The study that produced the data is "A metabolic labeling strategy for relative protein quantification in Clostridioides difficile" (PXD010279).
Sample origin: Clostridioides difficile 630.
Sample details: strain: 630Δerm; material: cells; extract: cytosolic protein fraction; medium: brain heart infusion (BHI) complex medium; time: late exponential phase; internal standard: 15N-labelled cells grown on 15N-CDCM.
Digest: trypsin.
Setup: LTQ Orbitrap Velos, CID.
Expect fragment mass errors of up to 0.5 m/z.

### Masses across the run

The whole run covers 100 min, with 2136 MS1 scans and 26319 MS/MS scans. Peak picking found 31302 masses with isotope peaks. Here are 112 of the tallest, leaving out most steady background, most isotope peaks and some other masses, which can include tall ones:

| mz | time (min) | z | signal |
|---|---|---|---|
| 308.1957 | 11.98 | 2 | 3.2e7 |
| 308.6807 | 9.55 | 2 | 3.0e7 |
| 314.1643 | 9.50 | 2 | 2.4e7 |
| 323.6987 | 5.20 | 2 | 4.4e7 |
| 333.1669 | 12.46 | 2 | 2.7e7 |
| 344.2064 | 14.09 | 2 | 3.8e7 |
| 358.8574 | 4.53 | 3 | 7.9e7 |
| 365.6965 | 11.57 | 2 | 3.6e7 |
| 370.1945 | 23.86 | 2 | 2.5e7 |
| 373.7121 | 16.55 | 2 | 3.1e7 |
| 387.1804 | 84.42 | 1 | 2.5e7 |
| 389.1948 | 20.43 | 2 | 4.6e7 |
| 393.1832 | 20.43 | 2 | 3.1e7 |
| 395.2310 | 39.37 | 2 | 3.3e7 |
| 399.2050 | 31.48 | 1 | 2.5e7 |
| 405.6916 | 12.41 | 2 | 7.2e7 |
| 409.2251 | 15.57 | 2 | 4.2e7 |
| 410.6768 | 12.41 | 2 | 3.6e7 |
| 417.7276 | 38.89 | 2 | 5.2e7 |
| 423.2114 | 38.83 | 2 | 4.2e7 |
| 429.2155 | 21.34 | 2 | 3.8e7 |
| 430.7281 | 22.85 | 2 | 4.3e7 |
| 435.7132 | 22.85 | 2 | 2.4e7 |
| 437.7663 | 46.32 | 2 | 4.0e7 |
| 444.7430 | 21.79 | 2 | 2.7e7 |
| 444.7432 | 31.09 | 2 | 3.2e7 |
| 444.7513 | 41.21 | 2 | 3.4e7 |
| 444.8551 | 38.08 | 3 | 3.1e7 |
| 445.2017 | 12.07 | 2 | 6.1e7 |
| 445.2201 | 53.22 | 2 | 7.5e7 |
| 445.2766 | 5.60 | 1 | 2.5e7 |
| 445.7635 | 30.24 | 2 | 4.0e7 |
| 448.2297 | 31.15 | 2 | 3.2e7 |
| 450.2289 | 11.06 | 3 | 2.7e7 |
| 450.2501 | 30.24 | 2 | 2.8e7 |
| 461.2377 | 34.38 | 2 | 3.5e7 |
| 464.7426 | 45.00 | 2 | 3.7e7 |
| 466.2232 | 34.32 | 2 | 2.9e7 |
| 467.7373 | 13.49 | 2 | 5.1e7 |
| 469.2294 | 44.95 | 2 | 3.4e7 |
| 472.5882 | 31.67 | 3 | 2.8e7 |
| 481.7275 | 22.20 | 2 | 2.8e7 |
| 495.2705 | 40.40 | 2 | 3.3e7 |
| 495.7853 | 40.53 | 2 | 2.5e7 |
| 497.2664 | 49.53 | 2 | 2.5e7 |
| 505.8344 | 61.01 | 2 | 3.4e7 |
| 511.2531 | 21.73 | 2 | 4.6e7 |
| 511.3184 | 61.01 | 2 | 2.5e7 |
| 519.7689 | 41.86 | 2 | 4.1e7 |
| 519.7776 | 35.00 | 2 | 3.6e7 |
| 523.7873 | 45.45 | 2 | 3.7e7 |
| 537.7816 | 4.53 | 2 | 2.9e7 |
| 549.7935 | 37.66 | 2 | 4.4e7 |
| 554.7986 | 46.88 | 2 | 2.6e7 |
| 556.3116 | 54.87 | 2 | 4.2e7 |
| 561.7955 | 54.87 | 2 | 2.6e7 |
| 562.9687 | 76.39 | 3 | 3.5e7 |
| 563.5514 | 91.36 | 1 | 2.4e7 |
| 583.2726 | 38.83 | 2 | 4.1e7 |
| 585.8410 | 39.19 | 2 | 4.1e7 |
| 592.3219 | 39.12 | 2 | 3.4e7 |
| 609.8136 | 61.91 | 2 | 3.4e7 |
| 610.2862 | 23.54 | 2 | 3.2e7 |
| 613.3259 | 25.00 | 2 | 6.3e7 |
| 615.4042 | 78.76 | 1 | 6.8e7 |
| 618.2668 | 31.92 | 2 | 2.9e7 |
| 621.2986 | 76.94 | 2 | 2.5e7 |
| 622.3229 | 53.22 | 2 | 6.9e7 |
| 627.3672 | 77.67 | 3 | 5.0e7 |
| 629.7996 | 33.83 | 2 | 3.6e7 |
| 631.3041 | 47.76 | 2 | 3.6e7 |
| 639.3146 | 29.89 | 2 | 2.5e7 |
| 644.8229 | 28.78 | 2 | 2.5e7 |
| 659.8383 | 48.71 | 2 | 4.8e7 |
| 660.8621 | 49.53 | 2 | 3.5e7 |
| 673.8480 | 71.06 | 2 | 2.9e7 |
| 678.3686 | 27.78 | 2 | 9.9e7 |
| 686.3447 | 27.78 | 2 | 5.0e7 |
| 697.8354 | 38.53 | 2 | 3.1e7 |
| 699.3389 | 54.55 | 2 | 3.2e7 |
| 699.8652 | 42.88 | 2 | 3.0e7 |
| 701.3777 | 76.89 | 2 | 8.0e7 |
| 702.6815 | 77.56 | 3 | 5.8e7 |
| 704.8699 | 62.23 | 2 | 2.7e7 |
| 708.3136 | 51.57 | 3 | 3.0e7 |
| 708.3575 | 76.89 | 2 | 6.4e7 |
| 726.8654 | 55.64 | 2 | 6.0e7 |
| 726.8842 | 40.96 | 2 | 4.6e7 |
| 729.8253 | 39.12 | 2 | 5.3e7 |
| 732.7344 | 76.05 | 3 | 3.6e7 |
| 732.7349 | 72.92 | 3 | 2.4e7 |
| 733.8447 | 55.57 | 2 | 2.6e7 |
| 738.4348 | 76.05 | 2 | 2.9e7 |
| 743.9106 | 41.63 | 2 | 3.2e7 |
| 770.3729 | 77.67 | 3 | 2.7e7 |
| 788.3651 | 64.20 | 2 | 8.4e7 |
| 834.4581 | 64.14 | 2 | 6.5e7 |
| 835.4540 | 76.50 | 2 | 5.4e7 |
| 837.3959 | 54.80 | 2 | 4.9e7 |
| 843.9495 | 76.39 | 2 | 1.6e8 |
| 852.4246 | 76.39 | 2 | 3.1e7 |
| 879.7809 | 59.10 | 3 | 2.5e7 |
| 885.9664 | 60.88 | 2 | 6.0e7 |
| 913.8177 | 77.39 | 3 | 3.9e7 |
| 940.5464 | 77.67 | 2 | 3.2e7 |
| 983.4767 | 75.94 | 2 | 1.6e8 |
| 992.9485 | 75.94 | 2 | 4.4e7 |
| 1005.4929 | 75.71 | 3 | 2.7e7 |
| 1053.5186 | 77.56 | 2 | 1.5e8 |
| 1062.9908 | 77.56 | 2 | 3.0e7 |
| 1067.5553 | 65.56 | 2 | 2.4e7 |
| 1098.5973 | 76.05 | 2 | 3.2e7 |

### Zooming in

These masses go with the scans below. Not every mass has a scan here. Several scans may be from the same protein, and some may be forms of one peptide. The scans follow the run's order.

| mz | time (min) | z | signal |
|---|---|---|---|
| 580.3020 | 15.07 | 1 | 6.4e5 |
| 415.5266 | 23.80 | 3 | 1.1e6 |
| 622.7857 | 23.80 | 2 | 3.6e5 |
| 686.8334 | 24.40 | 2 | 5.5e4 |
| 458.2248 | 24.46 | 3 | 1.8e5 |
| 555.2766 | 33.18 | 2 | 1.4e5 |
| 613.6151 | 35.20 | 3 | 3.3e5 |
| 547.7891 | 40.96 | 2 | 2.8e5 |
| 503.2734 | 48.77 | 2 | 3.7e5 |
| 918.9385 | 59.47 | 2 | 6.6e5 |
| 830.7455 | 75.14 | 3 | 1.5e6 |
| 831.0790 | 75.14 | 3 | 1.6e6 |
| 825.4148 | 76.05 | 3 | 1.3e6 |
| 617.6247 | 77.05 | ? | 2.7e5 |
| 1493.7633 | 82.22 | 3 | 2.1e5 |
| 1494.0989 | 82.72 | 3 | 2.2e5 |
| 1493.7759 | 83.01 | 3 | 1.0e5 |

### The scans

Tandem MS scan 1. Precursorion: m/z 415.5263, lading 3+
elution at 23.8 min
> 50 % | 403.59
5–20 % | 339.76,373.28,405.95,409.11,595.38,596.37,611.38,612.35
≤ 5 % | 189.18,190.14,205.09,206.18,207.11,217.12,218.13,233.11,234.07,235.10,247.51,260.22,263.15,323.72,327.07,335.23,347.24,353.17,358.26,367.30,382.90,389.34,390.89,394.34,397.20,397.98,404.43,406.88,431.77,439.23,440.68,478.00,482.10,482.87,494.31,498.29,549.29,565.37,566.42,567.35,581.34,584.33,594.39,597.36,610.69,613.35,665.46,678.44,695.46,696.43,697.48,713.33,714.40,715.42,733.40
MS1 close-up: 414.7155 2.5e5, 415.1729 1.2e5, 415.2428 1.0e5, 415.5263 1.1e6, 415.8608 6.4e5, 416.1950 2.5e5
Proposed peptides: {"EAAHSAPSFGDR": "probable"}
From: Delta-aminolevulinic acid dehydratase (hemB, Q180R7)
Fragment ions:
y6++ 339.76
y3 347.24
b4 409.11
y4 494.31

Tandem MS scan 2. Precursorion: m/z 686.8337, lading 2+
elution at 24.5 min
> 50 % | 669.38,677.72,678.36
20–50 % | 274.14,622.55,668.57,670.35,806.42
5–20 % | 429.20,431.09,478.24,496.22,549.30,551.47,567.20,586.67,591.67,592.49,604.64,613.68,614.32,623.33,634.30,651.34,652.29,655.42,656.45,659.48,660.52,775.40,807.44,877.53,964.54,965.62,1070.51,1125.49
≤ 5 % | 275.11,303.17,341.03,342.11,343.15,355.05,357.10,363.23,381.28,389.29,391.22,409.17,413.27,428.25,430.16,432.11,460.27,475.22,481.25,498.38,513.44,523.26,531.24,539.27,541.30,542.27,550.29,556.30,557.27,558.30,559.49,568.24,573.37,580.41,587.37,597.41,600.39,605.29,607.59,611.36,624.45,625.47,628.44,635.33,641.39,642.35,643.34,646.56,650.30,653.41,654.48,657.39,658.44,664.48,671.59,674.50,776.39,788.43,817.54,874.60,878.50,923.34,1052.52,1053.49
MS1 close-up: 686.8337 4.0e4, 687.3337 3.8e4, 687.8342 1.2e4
Proposed peptides: {"EAAHSAPSFGDRK": "secure"}
From: Delta-aminolevulinic acid dehydratase (hemB, Q180R7)
Fragment ions:
y2 303.17
a4 381.28
b4-H2O 391.22
b4 409.17
y4 475.22
b5-H2O 478.24
b5 496.22
b6-H2O 549.30
b6-H2O iso1 550.29
y10++ 551.47
b6 567.20
b6 iso1 568.24
y12++ or y5 622.55
p-H2O++ 677.72
y7-H2O 788.43
y7 806.42
y7 iso1 807.44
y8 877.53
y8 iso1 878.50
y9 964.54
y9 iso1 965.62
b11-H2O 1052.52
b11-H2O iso1 1053.49
b11 1070.51

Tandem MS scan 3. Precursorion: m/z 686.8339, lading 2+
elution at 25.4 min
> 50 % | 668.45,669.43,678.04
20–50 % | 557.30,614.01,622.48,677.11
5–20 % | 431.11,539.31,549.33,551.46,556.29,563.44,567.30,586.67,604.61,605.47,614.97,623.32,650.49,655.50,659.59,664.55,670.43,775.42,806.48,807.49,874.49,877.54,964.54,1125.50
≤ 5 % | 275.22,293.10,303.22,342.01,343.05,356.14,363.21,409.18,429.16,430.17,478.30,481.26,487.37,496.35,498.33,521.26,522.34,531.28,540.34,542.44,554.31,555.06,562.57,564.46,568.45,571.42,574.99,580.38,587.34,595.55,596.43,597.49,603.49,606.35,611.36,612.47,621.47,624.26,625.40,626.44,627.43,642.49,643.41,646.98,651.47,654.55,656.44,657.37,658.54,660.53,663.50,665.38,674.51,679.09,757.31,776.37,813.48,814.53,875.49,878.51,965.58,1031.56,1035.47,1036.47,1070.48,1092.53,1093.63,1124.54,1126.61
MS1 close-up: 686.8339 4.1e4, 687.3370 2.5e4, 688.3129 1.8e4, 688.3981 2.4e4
Same precursor as scan 2. Recurring here: scan 2's b5, b6, b11, y2, y7, y8, y9 and y10++.
Proposed peptides: {"EAAHSAPSFGDRK": "secure"}
From: Delta-aminolevulinic acid dehydratase (hemB, Q180R7)
Fragment ions:
y2 303.22
b4 409.18
b5-H2O 478.30
b5 496.35
b6-H2O 549.33
y10++ 551.46
b6 567.30
b6 iso1 568.45
y5 or y12++ 622.48
p-H2O++ 678.04
y7 806.48
y7 iso1 807.49
y8 877.54
y8 iso1 878.51
y9 964.54
y9 iso1 965.58
b11 1070.48

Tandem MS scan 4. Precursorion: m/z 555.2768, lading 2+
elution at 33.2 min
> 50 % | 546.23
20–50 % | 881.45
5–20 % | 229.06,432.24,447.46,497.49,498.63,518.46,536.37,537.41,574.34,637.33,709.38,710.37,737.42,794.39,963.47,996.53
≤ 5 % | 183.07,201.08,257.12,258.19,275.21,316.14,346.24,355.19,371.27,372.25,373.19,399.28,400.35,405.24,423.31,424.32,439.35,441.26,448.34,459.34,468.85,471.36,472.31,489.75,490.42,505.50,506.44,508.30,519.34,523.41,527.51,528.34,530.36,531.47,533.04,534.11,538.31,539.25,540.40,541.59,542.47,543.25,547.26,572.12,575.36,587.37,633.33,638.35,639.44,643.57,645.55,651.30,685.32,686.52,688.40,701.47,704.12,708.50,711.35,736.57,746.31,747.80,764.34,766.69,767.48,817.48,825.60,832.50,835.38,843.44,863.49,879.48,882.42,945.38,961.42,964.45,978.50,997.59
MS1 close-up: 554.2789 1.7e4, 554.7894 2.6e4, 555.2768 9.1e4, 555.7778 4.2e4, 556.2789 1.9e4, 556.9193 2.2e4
Proposed peptides: {"IDSGYDIAQK": "secure"}
From: Transcriptional regulator, LacI family (CD630_07960, Q189Z4)
Fragment ions:
a2 201.08
b2 229.06
b3 316.14
y3 346.24
b4-H2O 355.19
y4 459.34
b5 536.37
p-H2O++ 546.23
y5 574.34
y5 iso1 575.36
y6 737.42
b7-H2O 746.31
b7 764.34
y7 794.39
y8 881.45
y8 iso1 882.42
b9-H2O 945.38
b9 963.47
b9 iso1 964.45
y9-H2O 978.50
y9 996.53
y9 iso1 997.59

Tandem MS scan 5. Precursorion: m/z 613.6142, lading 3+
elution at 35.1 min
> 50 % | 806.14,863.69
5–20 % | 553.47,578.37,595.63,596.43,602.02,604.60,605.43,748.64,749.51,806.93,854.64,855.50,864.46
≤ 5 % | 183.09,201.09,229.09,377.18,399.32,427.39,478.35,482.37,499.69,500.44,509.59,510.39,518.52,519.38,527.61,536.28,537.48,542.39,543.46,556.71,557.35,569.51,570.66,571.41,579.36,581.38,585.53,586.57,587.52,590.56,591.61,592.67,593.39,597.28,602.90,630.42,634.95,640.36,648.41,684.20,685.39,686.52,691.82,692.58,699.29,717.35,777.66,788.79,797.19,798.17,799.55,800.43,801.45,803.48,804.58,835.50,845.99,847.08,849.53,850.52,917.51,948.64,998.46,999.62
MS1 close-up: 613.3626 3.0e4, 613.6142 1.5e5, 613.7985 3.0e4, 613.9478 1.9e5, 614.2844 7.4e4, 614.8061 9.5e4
Proposed peptides: {"IDGGNNYSTNYQDHLK": "secure"}
From: Endolytic murein transglycosylase (mltG, Q18B90)
Fragment ions:
b2 229.09
y10++ 634.95
y11++ 691.82
y13++ 777.66
y14++ 806.14
y15-H2O++ 854.64
y15++ 863.69

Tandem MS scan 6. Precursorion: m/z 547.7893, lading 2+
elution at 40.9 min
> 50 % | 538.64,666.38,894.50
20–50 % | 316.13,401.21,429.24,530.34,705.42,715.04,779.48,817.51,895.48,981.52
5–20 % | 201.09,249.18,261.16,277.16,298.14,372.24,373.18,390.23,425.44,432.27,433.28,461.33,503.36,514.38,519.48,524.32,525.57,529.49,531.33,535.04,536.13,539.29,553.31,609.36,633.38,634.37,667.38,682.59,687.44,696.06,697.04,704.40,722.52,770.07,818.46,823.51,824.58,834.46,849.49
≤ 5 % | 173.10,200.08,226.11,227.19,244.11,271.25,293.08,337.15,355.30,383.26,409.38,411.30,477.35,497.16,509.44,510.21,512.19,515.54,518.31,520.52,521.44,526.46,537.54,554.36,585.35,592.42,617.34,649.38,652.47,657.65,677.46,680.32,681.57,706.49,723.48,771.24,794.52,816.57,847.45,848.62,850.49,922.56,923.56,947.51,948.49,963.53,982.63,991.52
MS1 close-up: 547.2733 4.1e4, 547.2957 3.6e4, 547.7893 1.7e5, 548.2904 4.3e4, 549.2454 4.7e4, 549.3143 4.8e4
Proposed peptides: {"ISDILYENK": "secure"}
From: Endolytic murein transglycosylase (mltG, Q18B90)
Fragment ions:
a2 173.10
b2 201.09
y2-NH3 244.11
y2 261.16
b3-H2O 298.14
b3 316.13
y3-H2O 372.24
y3 390.23
b4-H2O 411.30
b4 429.24
a5 514.38
b5-H2O 524.32
p-H2O++ 538.64
y4 553.31
y4 iso1 554.36
y5-NH3 649.38
y5 666.38
y5 iso1 667.38
a6 677.46
b6-H2O 687.44
b6 705.42
b6 iso1 706.49
y6 779.48
b7 834.46
y7 894.50
y7 iso1 895.48
b8 948.49
y8-H2O 963.53
y8 981.52
y8 iso1 982.63

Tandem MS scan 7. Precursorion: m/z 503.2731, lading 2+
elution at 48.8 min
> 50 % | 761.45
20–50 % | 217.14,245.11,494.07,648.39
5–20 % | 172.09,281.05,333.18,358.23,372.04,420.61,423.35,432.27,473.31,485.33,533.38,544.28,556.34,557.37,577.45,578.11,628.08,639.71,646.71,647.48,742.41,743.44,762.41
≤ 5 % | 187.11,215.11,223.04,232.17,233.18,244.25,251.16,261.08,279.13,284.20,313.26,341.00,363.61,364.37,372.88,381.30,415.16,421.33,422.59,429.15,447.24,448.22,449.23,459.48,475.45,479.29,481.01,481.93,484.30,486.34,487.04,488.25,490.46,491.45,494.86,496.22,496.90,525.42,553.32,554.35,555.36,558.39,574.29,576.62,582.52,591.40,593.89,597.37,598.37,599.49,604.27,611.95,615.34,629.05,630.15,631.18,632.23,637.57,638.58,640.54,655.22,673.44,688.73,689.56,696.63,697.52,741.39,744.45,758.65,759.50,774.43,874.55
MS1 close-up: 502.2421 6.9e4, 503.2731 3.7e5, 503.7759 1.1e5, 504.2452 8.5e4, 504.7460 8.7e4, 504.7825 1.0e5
Proposed peptides: {"MIIDTVTGR": "secure"}
From: Transcriptional regulator, LacI family (CD630_07960, Q189Z4)
Fragment ions:
y2-NH3 215.11
a2 217.14
b2 245.11
y3 333.18
b3 358.23
y4 432.27
b4 473.31
p-H2O++ 494.07
y5 533.38
b5-H2O 556.34
b5 574.29
y6 648.39
b6 673.44
y7-H2O 743.44
y7 761.45
y7 iso1 762.41
b7 774.43
y8 874.55

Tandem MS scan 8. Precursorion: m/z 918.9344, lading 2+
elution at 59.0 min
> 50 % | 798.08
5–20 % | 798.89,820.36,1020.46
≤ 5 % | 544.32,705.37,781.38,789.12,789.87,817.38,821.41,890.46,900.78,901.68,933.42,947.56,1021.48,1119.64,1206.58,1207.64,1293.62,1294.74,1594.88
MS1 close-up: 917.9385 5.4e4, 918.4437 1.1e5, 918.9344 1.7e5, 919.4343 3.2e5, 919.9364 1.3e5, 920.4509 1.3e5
Proposed peptides: {"EIPGFSSVSIDNEETGR": "secure"}
From: Transcriptional regulator, LacI family (CD630_07960, Q189Z4)
Fragment ions:
b5 544.32
y6 705.37
y15-H2O++ 789.12
y15++ 798.08
b8 817.38
y7 820.36
y7 iso1 821.41
y9 1020.46
y9 iso1 1021.48
y11 1206.58
y11 iso1 1207.64
y12 1293.62
y12 iso1 1294.74

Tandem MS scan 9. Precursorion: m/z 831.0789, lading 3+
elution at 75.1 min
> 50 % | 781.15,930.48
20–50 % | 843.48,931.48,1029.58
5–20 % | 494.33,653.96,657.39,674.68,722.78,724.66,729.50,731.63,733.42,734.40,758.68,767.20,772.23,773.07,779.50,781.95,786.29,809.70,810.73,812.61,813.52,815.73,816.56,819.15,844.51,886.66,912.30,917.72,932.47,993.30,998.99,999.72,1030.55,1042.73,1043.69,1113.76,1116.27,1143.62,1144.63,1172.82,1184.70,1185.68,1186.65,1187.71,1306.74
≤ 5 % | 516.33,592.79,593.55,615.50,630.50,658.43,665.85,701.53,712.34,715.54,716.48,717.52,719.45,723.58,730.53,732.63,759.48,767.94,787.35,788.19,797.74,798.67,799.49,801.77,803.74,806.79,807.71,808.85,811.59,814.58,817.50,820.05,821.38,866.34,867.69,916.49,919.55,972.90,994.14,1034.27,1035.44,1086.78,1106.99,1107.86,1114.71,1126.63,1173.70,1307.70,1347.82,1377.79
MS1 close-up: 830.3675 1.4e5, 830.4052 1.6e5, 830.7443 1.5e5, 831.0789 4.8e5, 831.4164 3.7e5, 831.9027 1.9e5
Proposed peptides: {"VKDNFDLPLAAYNVSGEYSM[Oxidation]LK with an M+1 precursor": "secure"}
From: Delta-aminolevulinic acid dehydratase (hemB, Q180R7)
Fragment ions:
y4 494.33
y11++ 653.96
y5 657.39
y5 iso1 658.43
b6 719.45
b13++ 731.63
b14++ 781.15
y6 786.29
y6 iso1 787.35
b15-H2O++ 815.73
y7 843.48
y7 iso1 844.51
b17++ 917.72
y8 930.48
y8 iso1 931.48
y9 1029.58
y9 iso1 1030.55
b19++ or b9 1042.73
b10 1113.76
b10 iso1 1114.71
b20++ 1116.27
y10 1143.62
y10 iso1 1144.63
b21++ 1172.82
b11 1184.70
b11 iso1 1185.68
y11 1306.74
y11 iso1 1307.70
b12 1347.82
y12 1377.79

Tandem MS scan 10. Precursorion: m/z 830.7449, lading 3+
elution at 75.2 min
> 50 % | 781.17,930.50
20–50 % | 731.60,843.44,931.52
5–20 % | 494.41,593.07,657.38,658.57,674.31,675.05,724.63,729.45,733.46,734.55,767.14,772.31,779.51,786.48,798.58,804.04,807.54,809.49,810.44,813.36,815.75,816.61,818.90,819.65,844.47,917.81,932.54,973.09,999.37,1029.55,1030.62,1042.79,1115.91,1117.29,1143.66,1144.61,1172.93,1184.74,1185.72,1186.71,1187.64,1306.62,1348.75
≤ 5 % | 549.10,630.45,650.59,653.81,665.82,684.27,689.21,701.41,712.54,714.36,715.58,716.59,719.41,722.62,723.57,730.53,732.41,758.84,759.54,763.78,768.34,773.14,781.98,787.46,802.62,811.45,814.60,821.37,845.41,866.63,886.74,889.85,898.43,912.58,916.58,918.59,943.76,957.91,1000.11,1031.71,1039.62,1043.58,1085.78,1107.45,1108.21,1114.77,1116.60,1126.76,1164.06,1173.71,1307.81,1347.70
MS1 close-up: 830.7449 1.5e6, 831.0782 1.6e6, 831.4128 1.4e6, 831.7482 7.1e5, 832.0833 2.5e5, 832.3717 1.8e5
Proposed peptides: {"VKDNFDLPLAAYNVSGEYSM[Oxidation]LK": "secure"}
From: Delta-aminolevulinic acid dehydratase (hemB, Q180R7)
Fragment ions:
y4 494.41
y5 657.38
y5 iso1 658.57
b6-H2O 701.41
b6 719.41
b13++ 731.60
b14++ 781.17
y6 786.48
y7 843.44
y7 iso1 844.47
b17++ 917.81
y8 930.50
y8 iso1 931.52
b18++ 999.37
y9 1029.55
y9 iso1 1030.62
b19++ 1042.79
b20++ 1115.91
y10 1143.66
y10 iso1 1144.61
b21++ 1172.93
b11 1184.74
b11 iso1 1185.72
y11 1306.62
y11 iso1 1307.81
b12 1347.70

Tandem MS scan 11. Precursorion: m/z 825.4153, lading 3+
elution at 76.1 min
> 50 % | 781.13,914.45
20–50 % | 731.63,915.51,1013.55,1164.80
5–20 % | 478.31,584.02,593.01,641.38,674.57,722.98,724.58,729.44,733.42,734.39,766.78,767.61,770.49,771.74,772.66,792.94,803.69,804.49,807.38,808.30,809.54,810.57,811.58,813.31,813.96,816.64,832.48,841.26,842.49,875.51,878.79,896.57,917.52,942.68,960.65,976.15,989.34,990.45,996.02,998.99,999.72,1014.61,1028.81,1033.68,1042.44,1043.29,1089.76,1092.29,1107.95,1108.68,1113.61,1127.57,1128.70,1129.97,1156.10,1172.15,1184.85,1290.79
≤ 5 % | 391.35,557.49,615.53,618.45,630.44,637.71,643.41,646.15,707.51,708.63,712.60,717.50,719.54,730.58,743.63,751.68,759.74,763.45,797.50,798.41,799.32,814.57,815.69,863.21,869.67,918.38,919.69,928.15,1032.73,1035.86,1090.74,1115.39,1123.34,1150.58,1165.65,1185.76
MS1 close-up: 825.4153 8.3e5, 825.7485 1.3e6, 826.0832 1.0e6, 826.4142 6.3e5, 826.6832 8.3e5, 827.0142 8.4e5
Relative to scan 10, this peptide measures about 15.99 Da lighter. Recurring here: scan 10's b13++, b14++, b17++, b18++ and b19++. Moved by the same mass, divided by the ion's charge: scan 10's b21++ to 1164.80, y4 to 478.31, y5 to 641.38, y6 to 770.49, y8 to 914.45.
Proposed peptides: {"VKDNFDLPLAAYNVSGEYSMLK": "secure"}
From: Delta-aminolevulinic acid dehydratase (hemB, Q180R7)
Fragment ions:
y3 391.35
y4 478.31
b11++ 593.01
y5 641.38
b12++ 674.57
b13++ 731.63
y6 770.49
b14++ 781.13
b7 832.48
y8 914.45
y8 iso1 915.51
b17++ 917.52
b18++ 998.99
y9 1013.55
b19++ 1042.44
b10 1113.61
y10 1127.57
y10 iso1 1128.70
b21++ 1164.80

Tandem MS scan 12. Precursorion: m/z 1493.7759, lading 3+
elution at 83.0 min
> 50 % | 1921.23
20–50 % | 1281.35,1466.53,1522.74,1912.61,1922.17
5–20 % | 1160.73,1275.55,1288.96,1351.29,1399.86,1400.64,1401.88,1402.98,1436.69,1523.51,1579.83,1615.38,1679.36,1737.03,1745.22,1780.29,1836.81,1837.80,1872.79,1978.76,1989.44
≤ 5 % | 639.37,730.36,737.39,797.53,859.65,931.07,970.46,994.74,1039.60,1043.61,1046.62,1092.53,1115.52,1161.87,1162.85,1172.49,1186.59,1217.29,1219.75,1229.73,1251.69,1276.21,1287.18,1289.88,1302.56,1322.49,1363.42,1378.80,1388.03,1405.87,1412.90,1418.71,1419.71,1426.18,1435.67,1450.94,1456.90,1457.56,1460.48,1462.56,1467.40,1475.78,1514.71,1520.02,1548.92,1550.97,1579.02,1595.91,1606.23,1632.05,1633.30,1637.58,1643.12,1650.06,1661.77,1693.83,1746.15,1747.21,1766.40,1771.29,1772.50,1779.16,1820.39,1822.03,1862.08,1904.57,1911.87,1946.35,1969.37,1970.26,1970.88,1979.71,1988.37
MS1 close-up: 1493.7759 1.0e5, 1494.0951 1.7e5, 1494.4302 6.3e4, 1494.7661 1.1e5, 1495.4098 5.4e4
Proposed peptides: {"TYQMDPAN[Deamidated]SNEAIIETELDILEGADILMVKPALSYLDIIR": "uncertain", "TYQMDPANSN[Deamidated]EAIIETELDILEGADILMVKPALSYLDIIR": "outside chance"}
From: Delta-aminolevulinic acid dehydratase (hemB, Q180R7)
Fragment ions, assuming the first:
b5 639.37
y9-NH3 1046.62
y10 1160.73
y10 iso1 1161.87
y21++ 1172.49
y22++ 1229.73
y35+++ 1281.35
y11 1288.96
y11 iso1 1289.88
y12 1388.03
y38-H2O+++ 1399.86
b13-H2O 1418.71
b13-NH3 1419.71
b13 1436.69
y27++ 1522.74
y14 1632.05
y15 1745.22
y15 iso1 1746.15
y34++ 1872.79
y35++ 1921.23
y36++ 1978.76
y18 1988.37

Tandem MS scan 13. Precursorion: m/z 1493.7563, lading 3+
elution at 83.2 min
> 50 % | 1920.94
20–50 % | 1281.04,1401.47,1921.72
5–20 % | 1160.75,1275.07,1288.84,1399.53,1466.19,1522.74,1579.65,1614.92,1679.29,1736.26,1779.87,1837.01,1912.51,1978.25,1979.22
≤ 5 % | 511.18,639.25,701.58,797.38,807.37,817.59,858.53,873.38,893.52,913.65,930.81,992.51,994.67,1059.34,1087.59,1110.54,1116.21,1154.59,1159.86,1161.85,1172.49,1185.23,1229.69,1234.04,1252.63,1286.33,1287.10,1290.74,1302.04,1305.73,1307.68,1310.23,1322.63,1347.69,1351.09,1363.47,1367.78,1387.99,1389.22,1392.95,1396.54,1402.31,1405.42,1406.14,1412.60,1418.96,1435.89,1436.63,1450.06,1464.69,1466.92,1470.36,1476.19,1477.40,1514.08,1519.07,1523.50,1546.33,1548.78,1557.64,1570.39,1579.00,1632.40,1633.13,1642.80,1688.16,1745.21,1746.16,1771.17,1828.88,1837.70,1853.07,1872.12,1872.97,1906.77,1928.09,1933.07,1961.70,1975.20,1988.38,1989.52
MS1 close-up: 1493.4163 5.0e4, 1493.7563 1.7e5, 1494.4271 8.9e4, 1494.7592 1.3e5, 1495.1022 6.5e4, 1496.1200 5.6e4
Proposed peptides: none found

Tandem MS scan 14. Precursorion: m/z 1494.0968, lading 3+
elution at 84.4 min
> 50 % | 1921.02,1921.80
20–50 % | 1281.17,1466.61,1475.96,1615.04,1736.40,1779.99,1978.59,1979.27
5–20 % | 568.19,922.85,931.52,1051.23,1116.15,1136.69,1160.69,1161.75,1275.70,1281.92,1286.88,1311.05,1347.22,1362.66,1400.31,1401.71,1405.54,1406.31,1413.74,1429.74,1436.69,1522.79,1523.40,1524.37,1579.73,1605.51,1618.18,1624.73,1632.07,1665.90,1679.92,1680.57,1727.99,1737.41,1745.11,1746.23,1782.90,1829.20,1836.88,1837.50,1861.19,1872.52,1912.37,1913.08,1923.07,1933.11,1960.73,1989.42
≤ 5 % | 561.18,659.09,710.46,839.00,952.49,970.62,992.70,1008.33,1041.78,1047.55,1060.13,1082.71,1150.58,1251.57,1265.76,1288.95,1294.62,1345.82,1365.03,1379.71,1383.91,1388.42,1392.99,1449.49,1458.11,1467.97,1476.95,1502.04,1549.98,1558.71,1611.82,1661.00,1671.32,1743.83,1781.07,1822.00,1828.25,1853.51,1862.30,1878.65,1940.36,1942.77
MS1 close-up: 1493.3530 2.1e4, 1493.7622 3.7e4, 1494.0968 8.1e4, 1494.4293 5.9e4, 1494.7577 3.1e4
Proposed peptides: {"TYQMDPANSN[Deamidated]EAIIETELDILEGADILMVKPALSYLDIIR with an M+1 precursor": "uncertain", "TYQMDPAN[Deamidated]SNEAIIETELDILEGADILMVKPALSYLDIIR with an M+1 precursor": "outside chance"}
From: Delta-aminolevulinic acid dehydratase (hemB, Q180R7), if the peptide is right
Fragment ions, assuming the first:
y8 992.70
y10 1160.69
y35+++ 1281.17
y11 1288.95
y25++ 1401.71
b13 1436.69
y27++ 1522.79
y14 1632.07
y31++ 1736.40
y15 1745.11
y15 iso1 1746.23
y32++ or b16 1779.99
y34++ 1872.52
y35-H2O++ 1912.37
y35++ 1921.02
y36++ 1978.59

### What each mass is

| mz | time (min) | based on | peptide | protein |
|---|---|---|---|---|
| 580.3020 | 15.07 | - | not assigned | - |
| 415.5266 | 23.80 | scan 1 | EAAHSAPSFGDR | hemB |
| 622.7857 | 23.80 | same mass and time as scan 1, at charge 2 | EAAHSAPSFGDR | hemB |
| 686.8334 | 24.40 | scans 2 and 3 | EAAHSAPSFGDRK | hemB |
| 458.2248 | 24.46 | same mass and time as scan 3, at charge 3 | EAAHSAPSFGDRK | hemB |
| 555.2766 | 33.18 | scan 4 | IDSGYDIAQK | Transcriptional regulator, LacI family (Q189Z4) |
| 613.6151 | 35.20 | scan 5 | IDGGNNYSTNYQDHLK | mltG |
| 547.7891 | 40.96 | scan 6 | ISDILYENK | mltG |
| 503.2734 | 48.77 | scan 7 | MIIDTVTGR | Transcriptional regulator, LacI family (Q189Z4) |
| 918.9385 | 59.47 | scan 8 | EIPGFSSVSIDNEETGR | Transcriptional regulator, LacI family (Q189Z4) |
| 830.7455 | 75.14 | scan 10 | VKDNFDLPLAAYNVSGEYSM[Oxidation]LK | hemB |
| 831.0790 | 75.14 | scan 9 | VKDNFDLPLAAYNVSGEYSM[Oxidation]LK with an M+1 precursor | hemB |
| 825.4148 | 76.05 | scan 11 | VKDNFDLPLAAYNVSGEYSMLK | hemB |
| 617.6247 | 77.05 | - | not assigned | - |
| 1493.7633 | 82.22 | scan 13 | not assigned | - |
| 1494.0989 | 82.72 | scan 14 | TYQMDPANSN[Deamidated]EAIIETELDILEGADILMVKPALSYLDIIR with an M+1 precursor (only a guess) | hemB, if the peptide is right |
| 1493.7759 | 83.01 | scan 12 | TYQMDPAN[Deamidated]SNEAIIETELDILEGADILMVKPALSYLDIIR (uncertain) | hemB |

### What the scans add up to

- Scans 1, 2, 3, 9, 10, 11 and 12: 4 peptides of Delta-aminolevulinic acid dehydratase (hemB, Q180R7). These scans cover residues 204-256 and 258-279 of its 321 residues. Scan 14 may belong here too.
- Scans 4, 7 and 8: 3 peptides of Transcriptional regulator, LacI family (CD630_07960, Q189Z4). These scans cover residues 147-163, 218-227 and 301-309 of its 334 residues.
- Scans 5 and 6: 2 peptides of Endolytic murein transglycosylase (mltG, Q18B90). These scans cover residues 54-62 and 318-333 of its 359 residues.